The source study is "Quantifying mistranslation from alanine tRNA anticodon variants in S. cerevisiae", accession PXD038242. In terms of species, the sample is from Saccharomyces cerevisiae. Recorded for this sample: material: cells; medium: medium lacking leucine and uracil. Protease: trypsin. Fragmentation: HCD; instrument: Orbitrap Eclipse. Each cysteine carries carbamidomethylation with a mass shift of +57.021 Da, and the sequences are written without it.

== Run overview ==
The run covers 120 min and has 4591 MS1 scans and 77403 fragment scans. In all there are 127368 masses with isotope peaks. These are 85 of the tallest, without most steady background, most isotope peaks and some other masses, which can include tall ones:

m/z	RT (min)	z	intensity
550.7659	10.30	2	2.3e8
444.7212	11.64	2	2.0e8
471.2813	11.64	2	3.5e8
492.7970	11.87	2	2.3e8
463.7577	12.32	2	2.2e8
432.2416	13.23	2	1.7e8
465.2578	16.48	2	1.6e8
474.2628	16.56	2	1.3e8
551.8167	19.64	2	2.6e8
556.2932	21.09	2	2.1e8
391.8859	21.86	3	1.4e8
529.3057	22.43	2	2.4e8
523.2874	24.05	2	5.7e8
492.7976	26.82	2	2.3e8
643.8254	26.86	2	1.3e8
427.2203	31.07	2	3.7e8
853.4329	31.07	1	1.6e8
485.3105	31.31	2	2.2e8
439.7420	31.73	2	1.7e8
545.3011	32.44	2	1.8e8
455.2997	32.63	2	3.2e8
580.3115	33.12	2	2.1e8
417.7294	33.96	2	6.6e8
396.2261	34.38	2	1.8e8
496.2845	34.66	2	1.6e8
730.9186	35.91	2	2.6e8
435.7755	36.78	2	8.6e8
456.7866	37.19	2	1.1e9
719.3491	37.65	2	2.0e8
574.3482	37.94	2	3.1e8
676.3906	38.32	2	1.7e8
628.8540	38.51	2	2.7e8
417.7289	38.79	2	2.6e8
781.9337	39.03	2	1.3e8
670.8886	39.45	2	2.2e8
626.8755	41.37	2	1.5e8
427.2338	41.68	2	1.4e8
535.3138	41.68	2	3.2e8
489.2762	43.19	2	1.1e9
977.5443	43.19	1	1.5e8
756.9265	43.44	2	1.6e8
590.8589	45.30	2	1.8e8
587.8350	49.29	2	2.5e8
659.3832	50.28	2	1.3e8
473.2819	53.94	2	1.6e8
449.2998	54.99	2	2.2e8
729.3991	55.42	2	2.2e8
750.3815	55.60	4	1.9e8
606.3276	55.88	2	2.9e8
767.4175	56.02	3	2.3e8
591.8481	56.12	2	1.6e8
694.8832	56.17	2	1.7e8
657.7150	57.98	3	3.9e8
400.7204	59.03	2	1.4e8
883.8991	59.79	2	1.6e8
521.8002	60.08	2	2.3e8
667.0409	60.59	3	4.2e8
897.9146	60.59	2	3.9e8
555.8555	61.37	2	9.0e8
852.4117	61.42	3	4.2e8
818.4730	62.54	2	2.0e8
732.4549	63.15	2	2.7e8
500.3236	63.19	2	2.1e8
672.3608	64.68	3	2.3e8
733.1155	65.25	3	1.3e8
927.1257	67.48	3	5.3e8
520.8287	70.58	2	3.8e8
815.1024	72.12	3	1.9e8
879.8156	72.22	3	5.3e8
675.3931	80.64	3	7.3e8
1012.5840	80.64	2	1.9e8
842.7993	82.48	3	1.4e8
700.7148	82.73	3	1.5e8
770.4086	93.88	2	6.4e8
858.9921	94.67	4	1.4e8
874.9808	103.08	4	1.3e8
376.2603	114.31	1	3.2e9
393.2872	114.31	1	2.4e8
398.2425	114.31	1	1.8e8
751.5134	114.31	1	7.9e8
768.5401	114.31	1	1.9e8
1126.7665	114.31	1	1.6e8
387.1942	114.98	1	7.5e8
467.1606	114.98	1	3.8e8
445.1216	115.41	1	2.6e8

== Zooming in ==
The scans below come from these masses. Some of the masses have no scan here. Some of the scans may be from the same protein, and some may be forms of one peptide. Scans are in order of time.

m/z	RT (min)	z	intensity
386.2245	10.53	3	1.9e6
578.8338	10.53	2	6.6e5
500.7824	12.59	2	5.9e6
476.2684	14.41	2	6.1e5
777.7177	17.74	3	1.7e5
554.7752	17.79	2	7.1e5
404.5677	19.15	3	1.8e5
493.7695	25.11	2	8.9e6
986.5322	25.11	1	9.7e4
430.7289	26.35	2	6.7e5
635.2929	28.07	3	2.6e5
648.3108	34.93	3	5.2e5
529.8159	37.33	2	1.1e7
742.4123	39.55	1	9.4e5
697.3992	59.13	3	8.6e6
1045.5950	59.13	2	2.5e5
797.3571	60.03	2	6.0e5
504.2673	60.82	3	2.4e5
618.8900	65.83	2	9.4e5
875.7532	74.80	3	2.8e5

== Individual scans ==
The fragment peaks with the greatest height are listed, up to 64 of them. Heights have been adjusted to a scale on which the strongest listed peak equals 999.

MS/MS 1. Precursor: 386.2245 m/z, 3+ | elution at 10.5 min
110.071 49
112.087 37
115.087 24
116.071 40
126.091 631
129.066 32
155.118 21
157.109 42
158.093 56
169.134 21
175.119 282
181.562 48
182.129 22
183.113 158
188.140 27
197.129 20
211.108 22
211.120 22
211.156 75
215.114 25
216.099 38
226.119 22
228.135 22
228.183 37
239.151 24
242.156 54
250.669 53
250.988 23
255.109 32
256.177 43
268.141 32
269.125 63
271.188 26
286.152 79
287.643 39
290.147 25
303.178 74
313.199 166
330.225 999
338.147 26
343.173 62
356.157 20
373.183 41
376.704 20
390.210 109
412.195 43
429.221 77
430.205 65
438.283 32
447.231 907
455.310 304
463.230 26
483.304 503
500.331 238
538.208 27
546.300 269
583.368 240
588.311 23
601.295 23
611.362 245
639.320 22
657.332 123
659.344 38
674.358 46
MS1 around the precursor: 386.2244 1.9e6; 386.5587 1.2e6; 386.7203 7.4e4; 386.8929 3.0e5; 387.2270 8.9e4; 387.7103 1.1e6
What each peak is:
y(1)+ +R	175.119
y(2)+ +Q	303.178
y(3)+ +S	390.210
y(4)+ +G	447.231
y(5)+ +V	546.300
y(6)+ +Q	674.358
b(2)+ +RV	256.177
b(3)+ +G	313.199
b(4)+ +K[+42.0106]	483.304
b(4)++	242.156
b(5)+ +Q	611.362
y(1)-H2O+	157.109
y(1)-NH3+	158.093
y(2)-NH3+	286.152
y(3)-NH3+	373.183
y(4)-H2O+	429.221
y(4)-NH3+	430.205
y(4)-H2O++	215.114
y(6)-NH3+	657.332
b(2)-NH3+	239.151
a(2)+	228.183
a(4)+	455.310
a(5)+	583.368
internal-SQ	216.099
internal-GK[+42.0106]	228.135
immonium R-NH3	112.087
immonium K(ac)-NH3	126.091
Match: RVGK[+42.0106]QVGSQR
Estimated confidence: high
Not ruled out: none found
Source protein: RNA annealing protein YRA1 (YRA1, Q12159)

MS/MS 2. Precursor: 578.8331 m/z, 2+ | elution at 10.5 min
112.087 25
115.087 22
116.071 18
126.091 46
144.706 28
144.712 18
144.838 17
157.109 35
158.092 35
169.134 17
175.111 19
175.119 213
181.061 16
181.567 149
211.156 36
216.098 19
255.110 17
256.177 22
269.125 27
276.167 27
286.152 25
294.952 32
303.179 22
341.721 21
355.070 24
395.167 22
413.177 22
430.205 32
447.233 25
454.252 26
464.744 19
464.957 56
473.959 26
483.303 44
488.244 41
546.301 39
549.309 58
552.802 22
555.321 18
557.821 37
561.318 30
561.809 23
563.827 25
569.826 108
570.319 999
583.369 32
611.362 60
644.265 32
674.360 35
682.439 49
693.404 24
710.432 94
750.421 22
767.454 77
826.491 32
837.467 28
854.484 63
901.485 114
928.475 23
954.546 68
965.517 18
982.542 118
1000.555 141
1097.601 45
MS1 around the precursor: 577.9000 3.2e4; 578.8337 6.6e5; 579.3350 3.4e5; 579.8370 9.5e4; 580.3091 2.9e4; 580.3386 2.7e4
The same neutral mass as scan 1, at another charge and at about the same time. Recurring here: scan 1's b(2)+, b(4)+, b(5)+, y(1)+, y(2)+, y(4)+, y(5)+ and y(6)+.
What each peak is:
y(1)+ +R	175.119
y(2)+ +Q	303.179
y(4)+ +GS	447.233
y(5)+ +V	546.301
y(6)+ +Q	674.360
y(8)+ +GK[+42.0106]	901.485
y(9)+ +V	1000.555
b(2)+ +RV	256.177
b(4)+ +GK[+42.0106]	483.303
b(5)+ +Q	611.362
b(6)+ +V	710.432
b(7)+ +G	767.454
b(8)+ +S	854.484
b(9)+ +Q	982.542
y(1)-H2O+	157.109
y(1)-NH3+	158.092
y(2)-NH3+	286.152
y(4)-NH3+	430.205
b(6)-NH3+	693.404
b(7)-NH3+	750.421
b(8)-NH3+	837.467
b(9)-NH3+	965.517
a(5)+	583.369
a(6)+	682.439
a(8)+	826.491
a(9)+	954.546
parent-H2O++	569.826
parent-NH3++	570.319
internal-SQ	216.098
immonium R-NH3	112.087
immonium K(ac)-NH3	126.091
Match: RVGK[+42.0106]QVGSQR
Estimated confidence: high
Not ruled out: none found
Source protein: RNA annealing protein YRA1 (YRA1, Q12159)

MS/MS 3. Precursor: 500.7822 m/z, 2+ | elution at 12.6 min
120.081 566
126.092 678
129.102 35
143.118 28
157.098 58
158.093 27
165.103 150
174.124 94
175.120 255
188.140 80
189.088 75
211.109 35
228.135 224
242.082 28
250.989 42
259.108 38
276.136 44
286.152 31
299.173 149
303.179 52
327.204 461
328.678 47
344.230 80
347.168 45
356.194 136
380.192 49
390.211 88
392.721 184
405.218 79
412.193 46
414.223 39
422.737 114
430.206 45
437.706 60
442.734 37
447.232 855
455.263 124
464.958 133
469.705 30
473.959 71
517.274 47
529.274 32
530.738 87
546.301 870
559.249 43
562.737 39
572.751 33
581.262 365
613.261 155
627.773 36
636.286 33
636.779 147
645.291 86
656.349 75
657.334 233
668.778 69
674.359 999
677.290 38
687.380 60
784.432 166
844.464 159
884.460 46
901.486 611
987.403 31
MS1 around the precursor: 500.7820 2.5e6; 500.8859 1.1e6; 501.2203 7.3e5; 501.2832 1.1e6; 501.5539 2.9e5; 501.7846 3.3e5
Against scan 2, the neutral mass is about 156.10 Da lighter. Recurring here: that scan's y(1)+, y(2)+, y(4)+, y(5)+, y(6)+ and y(8)+. Moved by the same mass: that scan's b(4)+ to 327.204 (b(3)+ here), b(5)+ to 455.263 (b(4)+ here), y(9)+ to 844.464 (y(7)+ here).
What each peak is:
y(1)+ +R	175.120
y(2)+ +Q	303.179
y(3)+ +S	390.211
y(4)+ +G	447.232
y(5)+ +V	546.301
y(6)+ +Q	674.359
y(7)+ +K[+42.0106]	844.464
y(7)++	422.737
y(8)+ +G	901.486
b(2)+ +VG	157.098
b(3)+ +K[+42.0106]	327.204
b(4)+ +Q	455.263
b(4)++	228.135
y(1)-NH3+	158.093
y(2)-NH3+	286.152
y(4)-NH3+	430.206
y(5)-NH3+	529.274
y(6)-H2O+	656.349
y(6)-NH3+	657.334
y(6)-H2O++	328.678
y(7)-NH3++	414.223
y(8)-NH3+	884.460
y(8)-NH3++	442.734
a(2)+	129.102
internal-K[+42.0106]Q	299.173
internal-GK[+42.0106]Q	356.194
immonium K(ac)-NH3	126.092
immonium K(ac)	143.118
Match: VGK[+42.0106]QVGSQR
Estimated confidence: high
Not ruled out: none found
Source protein: RNA annealing protein YRA1 (YRA1, Q12159)

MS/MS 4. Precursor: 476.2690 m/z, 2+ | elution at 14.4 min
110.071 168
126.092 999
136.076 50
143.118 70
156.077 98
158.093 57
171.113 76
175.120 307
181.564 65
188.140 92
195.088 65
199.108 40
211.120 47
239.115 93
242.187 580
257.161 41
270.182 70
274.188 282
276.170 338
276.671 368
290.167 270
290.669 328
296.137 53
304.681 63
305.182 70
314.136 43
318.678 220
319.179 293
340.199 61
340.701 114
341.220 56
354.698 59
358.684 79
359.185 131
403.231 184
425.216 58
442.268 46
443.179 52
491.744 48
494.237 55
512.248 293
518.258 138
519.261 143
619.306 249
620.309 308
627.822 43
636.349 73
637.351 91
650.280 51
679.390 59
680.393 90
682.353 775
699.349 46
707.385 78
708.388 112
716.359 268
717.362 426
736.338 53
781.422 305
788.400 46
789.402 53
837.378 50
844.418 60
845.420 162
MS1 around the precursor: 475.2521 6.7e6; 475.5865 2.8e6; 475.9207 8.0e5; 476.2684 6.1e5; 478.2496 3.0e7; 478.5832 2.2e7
What each peak is:
y(1)+ +R	175.120
y(3)+ +SY	425.216
y(4)+ +S	512.248
y(5)+ +K[+42.0106]	682.353
y(6)+ +V	781.422
b(2)+ +K[+42.0106]V	270.182
y(1)-NH3+	158.093
y(4)-H2O+	494.237
a(1)+	143.118
a(2)+	242.187
immonium K(ac)-NH3	126.092
immonium Y	136.076
Match: K[+42.0106]VK[+42.0106]SSYR
Estimated confidence: fairly high
Not ruled out: none found
Source protein: Serine/threonine-protein kinase PTK2/STK2 (PTK2, P47116)

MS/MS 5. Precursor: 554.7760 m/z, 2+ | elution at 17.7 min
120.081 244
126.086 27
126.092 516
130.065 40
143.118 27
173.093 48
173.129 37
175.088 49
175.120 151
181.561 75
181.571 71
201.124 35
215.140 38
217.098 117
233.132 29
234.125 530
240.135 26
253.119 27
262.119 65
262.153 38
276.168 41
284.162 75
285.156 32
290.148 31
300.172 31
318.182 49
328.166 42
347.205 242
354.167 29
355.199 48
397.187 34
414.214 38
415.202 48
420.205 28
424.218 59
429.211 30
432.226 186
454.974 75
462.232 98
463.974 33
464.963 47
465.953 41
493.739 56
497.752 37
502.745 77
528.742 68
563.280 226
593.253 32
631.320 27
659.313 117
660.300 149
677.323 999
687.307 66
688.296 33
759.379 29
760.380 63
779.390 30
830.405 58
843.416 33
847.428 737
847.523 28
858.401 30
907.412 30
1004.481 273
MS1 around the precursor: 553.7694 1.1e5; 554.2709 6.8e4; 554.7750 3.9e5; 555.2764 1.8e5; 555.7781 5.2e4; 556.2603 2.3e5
What each peak is:
y(1)+ +R	175.120
y(2)+ +T	276.168
y(3)+ +A	347.205
y(4)+ +D	462.232
y(5)+ +T	563.280
y(6)+ +N	677.323
y(7)+ +K[+42.0106]	847.428
y(7)++	424.218
y(8)++ +F	497.752
b(2)+ +NF	262.119
b(3)+ +K[+42.0106]	432.226
y(6)-H2O+	659.313
y(6)-NH3+	660.300
y(7)-NH3+	830.405
b(3)-H2O+	414.214
b(3)-NH3+	415.202
a(2)+	234.125
internal-AT	173.093
internal-K[+42.0106]N	285.156
internal-FK[+42.0106]	318.182
immonium F	120.081
immonium K(ac)-NH3	126.092
immonium K(ac)	143.118
Match: NFK[+42.0106]NTDATR
Estimated confidence: high
Not ruled out: none found
Source protein: Serine/threonine-protein kinase PTK2/STK2 (PTK2, P47116)

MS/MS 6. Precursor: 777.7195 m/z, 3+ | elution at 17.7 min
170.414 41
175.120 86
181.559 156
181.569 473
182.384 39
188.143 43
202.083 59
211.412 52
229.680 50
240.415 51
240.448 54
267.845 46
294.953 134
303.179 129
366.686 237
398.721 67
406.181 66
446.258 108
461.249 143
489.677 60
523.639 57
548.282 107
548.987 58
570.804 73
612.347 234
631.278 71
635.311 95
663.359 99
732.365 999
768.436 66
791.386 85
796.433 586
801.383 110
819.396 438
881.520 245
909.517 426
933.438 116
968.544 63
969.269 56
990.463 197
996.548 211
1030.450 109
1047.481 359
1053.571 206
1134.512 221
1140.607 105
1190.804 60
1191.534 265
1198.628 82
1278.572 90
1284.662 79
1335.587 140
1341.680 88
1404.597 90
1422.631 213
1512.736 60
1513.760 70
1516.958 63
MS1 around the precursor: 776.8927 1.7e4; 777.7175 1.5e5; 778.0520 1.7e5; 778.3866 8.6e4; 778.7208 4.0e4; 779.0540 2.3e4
What each peak is:
y(1)+ +R	175.120
y(3)+ +GA	303.179
y(5)+ +SA	461.249
y(6)+ +S	548.282
y(7)+ +S	635.311
y(8)+ +P	732.365
y(8)++	366.686
y(9)+ +S	819.396
y(10)+ +N	933.438
y(11)+ +G	990.463
y(12)+ +G	1047.481
y(13)+ +S	1134.512
y(14)+ +G	1191.534
y(15)+ +S	1278.572
y(16)+ +G	1335.587
y(17)+ +S	1422.631
b(5)+	612.347
b(7)+ +PS	796.433
b(7)++	398.721
b(8)+ +I	909.517
b(9)+ +S	996.548
b(10)+ +G	1053.571
b(11)+ +S	1140.607
b(11)++	570.804
b(13)+ +GS	1284.662
b(14)+ +G	1341.680
b(16)+ +GN	1512.736
y(9)-H2O+	801.383
y(12)-NH3+	1030.450
y(15)-NH3++	631.278
y(17)-H2O+	1404.597
b(8)-H2O++	446.258
b(17)-H2O++	791.386
a(7)+	768.436
a(8)+	881.520
internal-NS	202.083
Match: K[+42.0106]RPTSPSISGSGSGGNSPSSSAGAR
Estimated confidence: high
Not ruled out: none found
Source protein: Serine/threonine-protein kinase PTK2/STK2 (PTK2, P47116)

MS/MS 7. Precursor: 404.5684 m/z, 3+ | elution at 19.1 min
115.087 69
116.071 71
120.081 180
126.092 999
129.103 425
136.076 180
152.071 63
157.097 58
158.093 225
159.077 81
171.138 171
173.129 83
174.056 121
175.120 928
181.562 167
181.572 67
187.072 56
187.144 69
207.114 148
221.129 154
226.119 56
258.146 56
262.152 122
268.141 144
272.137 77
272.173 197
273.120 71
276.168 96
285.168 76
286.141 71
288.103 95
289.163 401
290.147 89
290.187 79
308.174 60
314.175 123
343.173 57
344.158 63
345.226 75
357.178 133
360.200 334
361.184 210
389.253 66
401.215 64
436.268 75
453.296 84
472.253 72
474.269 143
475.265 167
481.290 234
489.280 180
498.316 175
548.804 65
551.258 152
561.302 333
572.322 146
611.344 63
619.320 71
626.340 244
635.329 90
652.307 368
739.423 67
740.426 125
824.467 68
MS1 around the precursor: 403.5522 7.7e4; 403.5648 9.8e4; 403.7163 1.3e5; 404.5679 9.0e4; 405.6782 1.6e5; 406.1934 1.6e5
What each peak is:
y(1)+ +R	175.120
y(2)+ +D	290.147
y(3)+ +A	361.184
y(4)+ +L	474.269
y(5)+ +S	561.302
b(2)+ +QR	285.168
b(4)+ +PV	481.290
y(1)-NH3+	158.093
y(2)-H2O+	272.137
y(2)-NH3+	273.120
y(3)-H2O+	343.173
y(3)-NH3+	344.158
b(2)-NH3+	268.141
a(4)+	453.296
immonium K(ac)-NH3	126.092
Match: QRPVK[+42.0106]SLADR
Estimated confidence: high
Not ruled out: none found
Source protein: RNA annealing protein YRA1 (YRA1, Q12159)

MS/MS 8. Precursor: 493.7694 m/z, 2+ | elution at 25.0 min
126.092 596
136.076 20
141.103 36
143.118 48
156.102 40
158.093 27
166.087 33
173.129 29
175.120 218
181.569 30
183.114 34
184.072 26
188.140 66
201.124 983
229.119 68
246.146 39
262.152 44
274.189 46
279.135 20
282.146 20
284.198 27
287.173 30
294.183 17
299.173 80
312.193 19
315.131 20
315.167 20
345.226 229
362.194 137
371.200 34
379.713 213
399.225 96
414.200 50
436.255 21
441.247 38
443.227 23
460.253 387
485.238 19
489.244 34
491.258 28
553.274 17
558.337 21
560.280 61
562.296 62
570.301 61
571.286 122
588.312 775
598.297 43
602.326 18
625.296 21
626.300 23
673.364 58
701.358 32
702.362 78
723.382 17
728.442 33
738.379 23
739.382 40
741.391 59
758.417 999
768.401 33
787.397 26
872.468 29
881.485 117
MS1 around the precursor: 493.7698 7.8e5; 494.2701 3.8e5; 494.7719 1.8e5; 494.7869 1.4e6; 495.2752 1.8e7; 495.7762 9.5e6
What each peak is:
y(1)+ +R	175.120
y(2)+ +V	274.189
y(3)+ +A	345.226
y(4)+ +D	460.253
y(5)+ +Q	588.312
y(6)+ +K[+42.0106]	758.417
y(6)++	379.713
y(7)++ +I	436.255
b(2)+ +DI	229.119
b(3)+ +K[+42.0106]	399.225
y(1)-NH3+	158.093
y(4)-NH3+	443.227
y(5)-H2O+	570.301
y(5)-NH3+	571.286
y(6)-NH3+	741.391
y(6)-NH3++	371.200
a(2)+	201.124
internal-IK[+42.0106]	284.198
internal-K[+42.0106]Q	299.173
internal-QDA	315.131
internal-K[+42.0106]QD	414.200
internal-K[+42.0106]QDA	485.238
immonium K(ac)-NH3	126.092
immonium K(ac)	143.118
Match: DIK[+42.0106]QDAVR
Estimated confidence: high
Not ruled out: none found
Source protein: RNA annealing protein YRA1 (YRA1, Q12159)

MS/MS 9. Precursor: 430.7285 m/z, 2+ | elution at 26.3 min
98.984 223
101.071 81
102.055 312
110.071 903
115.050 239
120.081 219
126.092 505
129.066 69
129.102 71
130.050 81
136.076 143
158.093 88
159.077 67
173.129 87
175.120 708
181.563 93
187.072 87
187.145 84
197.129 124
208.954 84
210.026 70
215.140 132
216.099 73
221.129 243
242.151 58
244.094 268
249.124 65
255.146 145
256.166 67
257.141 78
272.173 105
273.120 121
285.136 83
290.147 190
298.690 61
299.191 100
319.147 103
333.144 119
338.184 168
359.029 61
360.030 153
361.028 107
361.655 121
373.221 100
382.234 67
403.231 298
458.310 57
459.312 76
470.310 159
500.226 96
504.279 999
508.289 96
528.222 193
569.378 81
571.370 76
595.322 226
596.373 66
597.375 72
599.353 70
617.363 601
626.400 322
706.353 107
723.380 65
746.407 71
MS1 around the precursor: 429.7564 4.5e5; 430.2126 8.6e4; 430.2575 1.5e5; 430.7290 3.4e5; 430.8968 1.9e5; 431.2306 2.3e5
What each peak is:
y(1)+ +R	175.120
y(2)+ +D	290.147
y(3)+ +L	403.231
y(4)+ +T	504.279
y(5)+ +L	617.363
y(6)+ +E	746.407
b(2)+ +GG	115.050
b(3)+ +E	244.094
y(1)-NH3+	158.093
y(2)-NH3+	273.120
y(5)-H2O+	599.353
a(3)+	216.099
immonium E	102.055
Match: GGELTLDR
Estimated confidence: high
Not ruled out: none found
Source protein: Oxysterol-binding protein homolog 1 (SWH1, P35845)

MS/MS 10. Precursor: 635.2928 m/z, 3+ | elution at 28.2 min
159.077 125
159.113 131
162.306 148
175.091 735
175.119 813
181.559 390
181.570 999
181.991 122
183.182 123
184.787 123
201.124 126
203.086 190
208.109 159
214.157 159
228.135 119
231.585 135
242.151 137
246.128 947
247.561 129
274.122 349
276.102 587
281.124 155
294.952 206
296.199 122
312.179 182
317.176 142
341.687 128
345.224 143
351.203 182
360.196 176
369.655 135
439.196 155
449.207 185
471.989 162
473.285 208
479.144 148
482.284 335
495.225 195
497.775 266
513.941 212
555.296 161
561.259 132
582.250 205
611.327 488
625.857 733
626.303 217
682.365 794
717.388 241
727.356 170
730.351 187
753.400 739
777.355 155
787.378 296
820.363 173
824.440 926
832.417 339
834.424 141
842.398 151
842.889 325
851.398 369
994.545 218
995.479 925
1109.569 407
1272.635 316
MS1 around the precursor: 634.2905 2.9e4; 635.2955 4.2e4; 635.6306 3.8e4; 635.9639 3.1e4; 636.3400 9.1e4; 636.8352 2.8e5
What each peak is:
y(1)+ +R	175.119
y(2)+ +H	312.179
y(3)+ +K[+42.0106]	482.284
y(4)+ +E	611.327
y(5)+ +A	682.365
y(5)++	341.687
y(6)+ +A	753.400
y(7)+ +A	824.440
y(8)+ +K[+42.0106]	994.545
y(8)++	497.775
y(9)+ +D	1109.569
y(9)++	555.296
y(10)+ +Y	1272.635
y(14)++	851.398
b(2)+ +AM	203.086
y(14)-H2O++	842.398
y(14)-NH3++	842.889
a(2)+	175.091
internal-YDK[+42.0106]	449.207
Match: AMENGEYDK[+42.0106]AAAEK[+42.0106]HR
Estimated confidence: fairly high
Not ruled out: none found
Source protein: Oxysterol-binding protein homolog 1 (SWH1, P35845)

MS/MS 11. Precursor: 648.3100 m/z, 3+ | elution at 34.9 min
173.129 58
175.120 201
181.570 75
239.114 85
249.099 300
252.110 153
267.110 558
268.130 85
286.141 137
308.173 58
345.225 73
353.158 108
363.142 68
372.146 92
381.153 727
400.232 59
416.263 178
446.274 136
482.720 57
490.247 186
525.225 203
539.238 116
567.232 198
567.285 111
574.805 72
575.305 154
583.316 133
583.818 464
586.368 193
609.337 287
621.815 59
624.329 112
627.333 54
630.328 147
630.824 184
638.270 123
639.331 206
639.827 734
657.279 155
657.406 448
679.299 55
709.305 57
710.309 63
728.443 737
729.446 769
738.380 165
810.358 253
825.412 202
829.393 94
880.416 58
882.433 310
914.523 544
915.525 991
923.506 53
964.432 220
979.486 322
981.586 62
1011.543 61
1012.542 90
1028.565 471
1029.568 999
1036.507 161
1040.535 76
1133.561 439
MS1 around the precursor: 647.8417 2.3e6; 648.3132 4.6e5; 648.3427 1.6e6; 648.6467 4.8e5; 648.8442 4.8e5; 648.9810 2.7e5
What each peak is:
y(1)+ +R	175.120
y(4)+ +SLA	446.274
y(5)+ +Y	609.337
y(6)+ +E	738.380
y(7)+ +S	825.412
y(8)+ +G	882.433
y(9)+ +P	979.486
y(9)++	490.247
y(10)+ +G	1036.507
y(11)+ +P	1133.561
y(11)++	567.285
y(15)++	829.393
b(2)+ +DK[+42.0106]	286.141
b(6)+	810.358
b(8)+ +PG	964.432
b(8)++	482.720
b(2)-H2O+	268.130
internal-K[+42.0106]GCH	525.225
Match: DK[+42.0106]GCHK[+42.0106]PGPGSEYSLAR
Estimated confidence: fairly high
Not ruled out: none found
Source protein: Serine/threonine-protein kinase PTK2/STK2 (PTK2, P47116)

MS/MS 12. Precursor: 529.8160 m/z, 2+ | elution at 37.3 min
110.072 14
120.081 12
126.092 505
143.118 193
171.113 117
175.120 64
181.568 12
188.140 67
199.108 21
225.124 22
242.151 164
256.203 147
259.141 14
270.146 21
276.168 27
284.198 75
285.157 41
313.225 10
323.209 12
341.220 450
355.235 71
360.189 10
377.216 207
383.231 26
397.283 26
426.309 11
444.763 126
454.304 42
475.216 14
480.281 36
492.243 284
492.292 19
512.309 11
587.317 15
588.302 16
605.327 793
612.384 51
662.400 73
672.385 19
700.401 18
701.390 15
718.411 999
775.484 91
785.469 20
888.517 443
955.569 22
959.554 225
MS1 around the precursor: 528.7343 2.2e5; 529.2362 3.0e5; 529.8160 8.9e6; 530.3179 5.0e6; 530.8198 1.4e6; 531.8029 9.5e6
What each peak is:
y(1)+ +R	175.120
y(2)+ +T	276.168
y(3)+ +T	377.216
y(4)+ +D	492.243
y(5)+ +L	605.327
y(6)+ +L	718.411
y(7)+ +K[+42.0106]	888.517
y(7)++	444.763
y(8)+ +A	959.554
y(8)++	480.281
b(2)+ +VA	171.113
b(3)+ +K[+42.0106]	341.220
b(4)+ +L	454.304
b(5)++ +L	284.198
y(2)-NH3+	259.141
y(3)-NH3+	360.189
y(4)-NH3+	475.216
y(5)-H2O+	587.317
y(5)-NH3+	588.302
y(6)-H2O+	700.401
y(6)-NH3+	701.390
b(3)-H2O+	323.209
b(7)-H2O++	383.231
a(2)+	143.118
a(3)+	313.225
a(4)+	426.309
internal-AK[+42.0106]	242.151
internal-AK[+42.0106]L	355.235
internal-K[+42.0106]LL	397.283
internal-K[+42.0106]LLD	512.309
immonium K(ac)-NH3	126.092
Match: VAK[+42.0106]LLDTTR
Estimated confidence: high
Not ruled out: none found
Source protein: RNA annealing protein YRA1 (YRA1, Q12159)

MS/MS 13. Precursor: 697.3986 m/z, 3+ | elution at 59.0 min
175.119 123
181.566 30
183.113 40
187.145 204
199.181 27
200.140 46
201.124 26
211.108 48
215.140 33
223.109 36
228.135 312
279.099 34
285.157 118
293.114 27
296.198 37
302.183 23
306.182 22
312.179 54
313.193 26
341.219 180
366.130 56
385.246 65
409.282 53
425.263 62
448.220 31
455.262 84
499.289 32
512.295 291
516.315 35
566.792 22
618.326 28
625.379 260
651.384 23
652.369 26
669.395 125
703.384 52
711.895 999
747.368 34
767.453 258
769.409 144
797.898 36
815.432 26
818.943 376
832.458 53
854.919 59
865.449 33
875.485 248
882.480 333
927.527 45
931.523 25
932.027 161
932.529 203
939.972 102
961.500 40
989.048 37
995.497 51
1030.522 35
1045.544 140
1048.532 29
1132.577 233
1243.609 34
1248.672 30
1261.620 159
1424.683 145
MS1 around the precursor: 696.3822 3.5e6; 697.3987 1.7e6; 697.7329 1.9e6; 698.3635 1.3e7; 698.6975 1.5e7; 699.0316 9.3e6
What each peak is:
y(1)+ +R	175.119
y(8)+	927.527
y(12)++	711.895
y(13)++ +D	769.409
y(14)++ +V	818.943
y(15)++ +I	875.485
y(16)++ +L	932.027
y(17)++ +N	989.048
b(2)+ +LN	228.135
b(3)+ +L	341.219
y(8)-H2O++	455.262
y(12)-NH3++	703.384
b(2)-NH3+	211.108
a(2)+	200.140
internal-SL-H2O	183.113
internal-SL	201.124
y(16)++ iso1	932.529
Match: LNLIVDPNQRPVK[+42.0106]SLADR
Estimated confidence: fairly high
Not ruled out: none found
Source protein: RNA annealing protein YRA1 (YRA1, Q12159)

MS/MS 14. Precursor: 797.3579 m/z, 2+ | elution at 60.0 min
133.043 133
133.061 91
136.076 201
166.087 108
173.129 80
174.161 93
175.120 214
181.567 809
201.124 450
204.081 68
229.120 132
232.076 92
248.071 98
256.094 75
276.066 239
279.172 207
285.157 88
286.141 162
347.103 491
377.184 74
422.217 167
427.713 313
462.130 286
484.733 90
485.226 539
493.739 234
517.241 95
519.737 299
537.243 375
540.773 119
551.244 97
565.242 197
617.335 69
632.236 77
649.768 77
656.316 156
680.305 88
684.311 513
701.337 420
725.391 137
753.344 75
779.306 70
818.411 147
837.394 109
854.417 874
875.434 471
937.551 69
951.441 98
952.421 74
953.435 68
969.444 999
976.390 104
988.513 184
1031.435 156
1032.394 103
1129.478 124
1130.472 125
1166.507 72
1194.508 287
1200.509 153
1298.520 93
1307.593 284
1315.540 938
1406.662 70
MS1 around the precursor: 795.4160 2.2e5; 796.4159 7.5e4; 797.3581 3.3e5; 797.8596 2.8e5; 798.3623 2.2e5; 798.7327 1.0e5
What each peak is:
y(1)+ +F	166.087
y(2)+ +I	279.172
b(2)+ +K[+42.0106]N	285.157
b(3)+ +H	422.217
b(4)+ +D	537.243
b(5)+ +F	684.311
b(6)+ +K[+42.0106]	854.417
b(6)++	427.713
b(7)+ +D	969.444
b(7)++	485.226
b(8)+ +C	1129.478
b(8)++	565.242
b(9)+ +A	1200.509
b(10)+ +D	1315.540
b(6)-NH3+	837.394
b(7)-H2O+	951.441
b(7)-NH3+	952.421
b(10)-NH3+	1298.520
a(5)+	656.316
internal-DI-CO	201.124
internal-CA-CO	204.081
internal-DI	229.120
internal-CA	232.076
internal-DC-CO	248.071
internal-DC	276.066
internal-K[+42.0106]D	286.141
internal-DCA	347.103
internal-DCAD	462.130
immonium C(cam)	133.043
b(8)+ iso1	1130.472
Match: K[+42.0106]NHDFK[+42.0106]DCADIF
Estimated confidence: fairly high
Not ruled out: none found
Source protein: Oxysterol-binding protein homolog 1 (SWH1, P35845)

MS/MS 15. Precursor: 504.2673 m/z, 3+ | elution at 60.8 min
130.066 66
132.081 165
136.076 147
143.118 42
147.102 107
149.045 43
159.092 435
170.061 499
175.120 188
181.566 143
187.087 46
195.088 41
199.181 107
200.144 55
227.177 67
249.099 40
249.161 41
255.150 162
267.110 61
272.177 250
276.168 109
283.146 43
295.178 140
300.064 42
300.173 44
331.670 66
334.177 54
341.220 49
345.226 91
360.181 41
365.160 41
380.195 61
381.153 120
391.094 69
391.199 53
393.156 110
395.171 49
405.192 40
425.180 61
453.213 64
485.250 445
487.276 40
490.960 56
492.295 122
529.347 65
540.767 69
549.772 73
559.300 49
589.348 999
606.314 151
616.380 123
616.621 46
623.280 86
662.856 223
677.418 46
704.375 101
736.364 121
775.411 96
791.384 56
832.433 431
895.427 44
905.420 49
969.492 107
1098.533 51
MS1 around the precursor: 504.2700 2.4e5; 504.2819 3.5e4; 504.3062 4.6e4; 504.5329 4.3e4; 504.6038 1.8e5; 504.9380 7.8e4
What each peak is:
y(1)+ +R	175.120
y(2)+ +K[+42.0106]	345.226
y(3)+ +F	492.295
y(4)+ +P	589.348
y(4)++	295.178
y(5)+ +D	704.375
y(6)+ +A	775.411
y(7)+ +G	832.433
y(8)+ +H	969.492
y(8)++	485.250
y(9)+ +E	1098.533
y(9)++	549.772
y(10)++ +L	606.314
y(11)++ +L	662.856
b(2)+ +WL	300.173
y(9)-H2O++	540.767
a(2)+	272.177
internal-HG	195.088
internal-LL-CO	199.181
internal-LL	227.177
internal-EH-H2O	249.099
internal-EH	267.110
internal-LEH	380.195
internal-HGAD	381.153
internal-EHGA	395.171
immonium K(ac)	143.118
immonium W	159.092
Match: WLLEHGADPFK[+42.0106]R
Estimated confidence: high
Not ruled out: none found
Source protein: Oxysterol-binding protein homolog 1 (SWH1, P35845)

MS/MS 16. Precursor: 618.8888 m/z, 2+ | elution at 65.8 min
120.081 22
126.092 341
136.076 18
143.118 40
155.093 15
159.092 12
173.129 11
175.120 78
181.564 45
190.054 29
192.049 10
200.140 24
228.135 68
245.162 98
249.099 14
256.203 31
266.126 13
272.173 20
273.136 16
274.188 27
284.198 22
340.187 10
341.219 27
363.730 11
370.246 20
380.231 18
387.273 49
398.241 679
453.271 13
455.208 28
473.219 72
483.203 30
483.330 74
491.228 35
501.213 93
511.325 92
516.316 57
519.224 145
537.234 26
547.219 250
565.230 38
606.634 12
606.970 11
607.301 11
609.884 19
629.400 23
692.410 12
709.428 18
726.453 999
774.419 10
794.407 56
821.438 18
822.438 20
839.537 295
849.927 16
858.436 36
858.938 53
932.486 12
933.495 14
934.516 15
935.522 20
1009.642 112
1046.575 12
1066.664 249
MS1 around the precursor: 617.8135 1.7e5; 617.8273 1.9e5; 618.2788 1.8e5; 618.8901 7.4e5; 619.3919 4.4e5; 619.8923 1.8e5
What each peak is:
y(1)+ +R	175.120
y(2)+ +V	274.188
y(3)+ +L	387.273
y(4)+ +E	516.316
y(5)+ +I	629.400
y(6)+ +P	726.453
y(6)++	363.730
y(7)+ +L	839.537
y(8)+ +K[+42.0106]	1009.642
y(9)+ +G	1066.664
b(2)+ +K[+42.0106]G	228.135
b(3)+ +K[+42.0106]	398.241
b(4)+ +L	511.325
y(6)-NH3+	709.428
b(3)-H2O+	380.231
a(1)+	143.118
a(2)+	200.140
a(3)+	370.246
a(4)+	483.330
parent-H2O++	609.884
internal-K[+42.0106]L-CO	256.203
internal-K[+42.0106]L	284.198
internal-PIE	340.187
internal-GK[+42.0106]L	341.219
internal-LPIE	453.271
immonium K(ac)-NH3	126.092
Match: K[+42.0106]GK[+42.0106]LPIELVR
Estimated confidence: fairly high
Not ruled out: none found
Source protein: Oxysterol-binding protein homolog 1 (SWH1, P35845)

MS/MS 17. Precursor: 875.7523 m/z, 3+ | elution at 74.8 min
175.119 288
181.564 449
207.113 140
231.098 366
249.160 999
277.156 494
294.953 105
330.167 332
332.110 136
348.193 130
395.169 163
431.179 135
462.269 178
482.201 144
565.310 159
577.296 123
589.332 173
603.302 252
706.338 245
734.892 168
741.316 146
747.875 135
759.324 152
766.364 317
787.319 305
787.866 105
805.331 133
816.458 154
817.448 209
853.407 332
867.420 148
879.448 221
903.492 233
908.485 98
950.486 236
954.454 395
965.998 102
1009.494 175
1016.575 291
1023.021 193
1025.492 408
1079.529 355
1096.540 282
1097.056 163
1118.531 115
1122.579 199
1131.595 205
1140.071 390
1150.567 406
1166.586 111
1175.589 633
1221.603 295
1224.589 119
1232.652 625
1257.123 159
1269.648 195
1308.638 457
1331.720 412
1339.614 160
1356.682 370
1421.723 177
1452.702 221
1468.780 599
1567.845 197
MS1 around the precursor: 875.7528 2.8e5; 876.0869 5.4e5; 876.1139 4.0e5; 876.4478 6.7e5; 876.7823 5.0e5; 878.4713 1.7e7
What each peak is:
y(1)+ +R	175.119
y(4)+ +SSL	462.269
y(5)+ +D	577.296
y(6)+ +E	706.338
y(7)+ +F	853.407
y(8)+ +T	954.454
y(9)+ +A	1025.492
y(10)+ +A	1096.540
y(11)+ +Q	1224.589
y(12)+ +D	1339.614
y(13)+ +L	1452.702
b(4)+	431.179
Match: VSEDIEYSHILDQAATFEDSSLR
Estimated confidence: high
Not ruled out: none found
Source protein: Oxysterol-binding protein homolog 1 (SWH1, P35845)

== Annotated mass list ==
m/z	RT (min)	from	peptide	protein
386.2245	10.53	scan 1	RVGK[+42.0106]QVGSQR	YRA1
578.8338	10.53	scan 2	RVGK[+42.0106]QVGSQR	YRA1
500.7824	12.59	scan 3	VGK[+42.0106]QVGSQR	YRA1
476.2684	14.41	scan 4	K[+42.0106]VK[+42.0106]SSYR	PTK2
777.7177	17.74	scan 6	K[+42.0106]RPTSPSISGSGSGGNSPSSSAGAR	PTK2
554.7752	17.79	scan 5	NFK[+42.0106]NTDATR	PTK2
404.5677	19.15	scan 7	QRPVK[+42.0106]SLADR	YRA1
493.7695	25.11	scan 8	DIK[+42.0106]QDAVR	YRA1
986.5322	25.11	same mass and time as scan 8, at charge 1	DIK[+42.0106]QDAVR	YRA1
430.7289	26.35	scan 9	GGELTLDR	SWH1
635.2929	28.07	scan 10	AMENGEYDK[+42.0106]AAAEK[+42.0106]HR	SWH1
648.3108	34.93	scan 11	DK[+42.0106]GCHK[+42.0106]PGPGSEYSLAR	PTK2
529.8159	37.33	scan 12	VAK[+42.0106]LLDTTR	YRA1
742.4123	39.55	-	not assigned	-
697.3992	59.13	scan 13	LNLIVDPNQRPVK[+42.0106]SLADR	YRA1
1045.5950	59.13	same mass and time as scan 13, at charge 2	LNLIVDPNQRPVK[+42.0106]SLADR	YRA1
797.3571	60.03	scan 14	K[+42.0106]NHDFK[+42.0106]DCADIF	SWH1
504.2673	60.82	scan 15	WLLEHGADPFK[+42.0106]R	SWH1
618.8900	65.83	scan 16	K[+42.0106]GK[+42.0106]LPIELVR	SWH1
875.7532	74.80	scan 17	VSEDIEYSHILDQAATFEDSSLR	SWH1

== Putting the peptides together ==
- Scans 1, 2, 3, 7, 8, 12 and 13: 6 peptides of RNA annealing protein YRA1 (YRA1, Q12159). These scans cover residues 35-44, 68-76, 88-95 and 153-170 of its 226 residues.
- Scans 4, 5, 6 and 11: 4 peptides of Serine/threonine-protein kinase PTK2/STK2 (PTK2, P47116). These scans cover residues 53-77, 271-277 and 512-537 of its 818 residues.
- Scans 9, 10, 14, 15, 16 and 17: 6 peptides of Oxysterol-binding protein homolog 1 (SWH1, P35845). These scans cover residues 215-226, 229-238, 831-853, 1043-1050, 1114-1129 and 1177-1188 of its 1188 residues.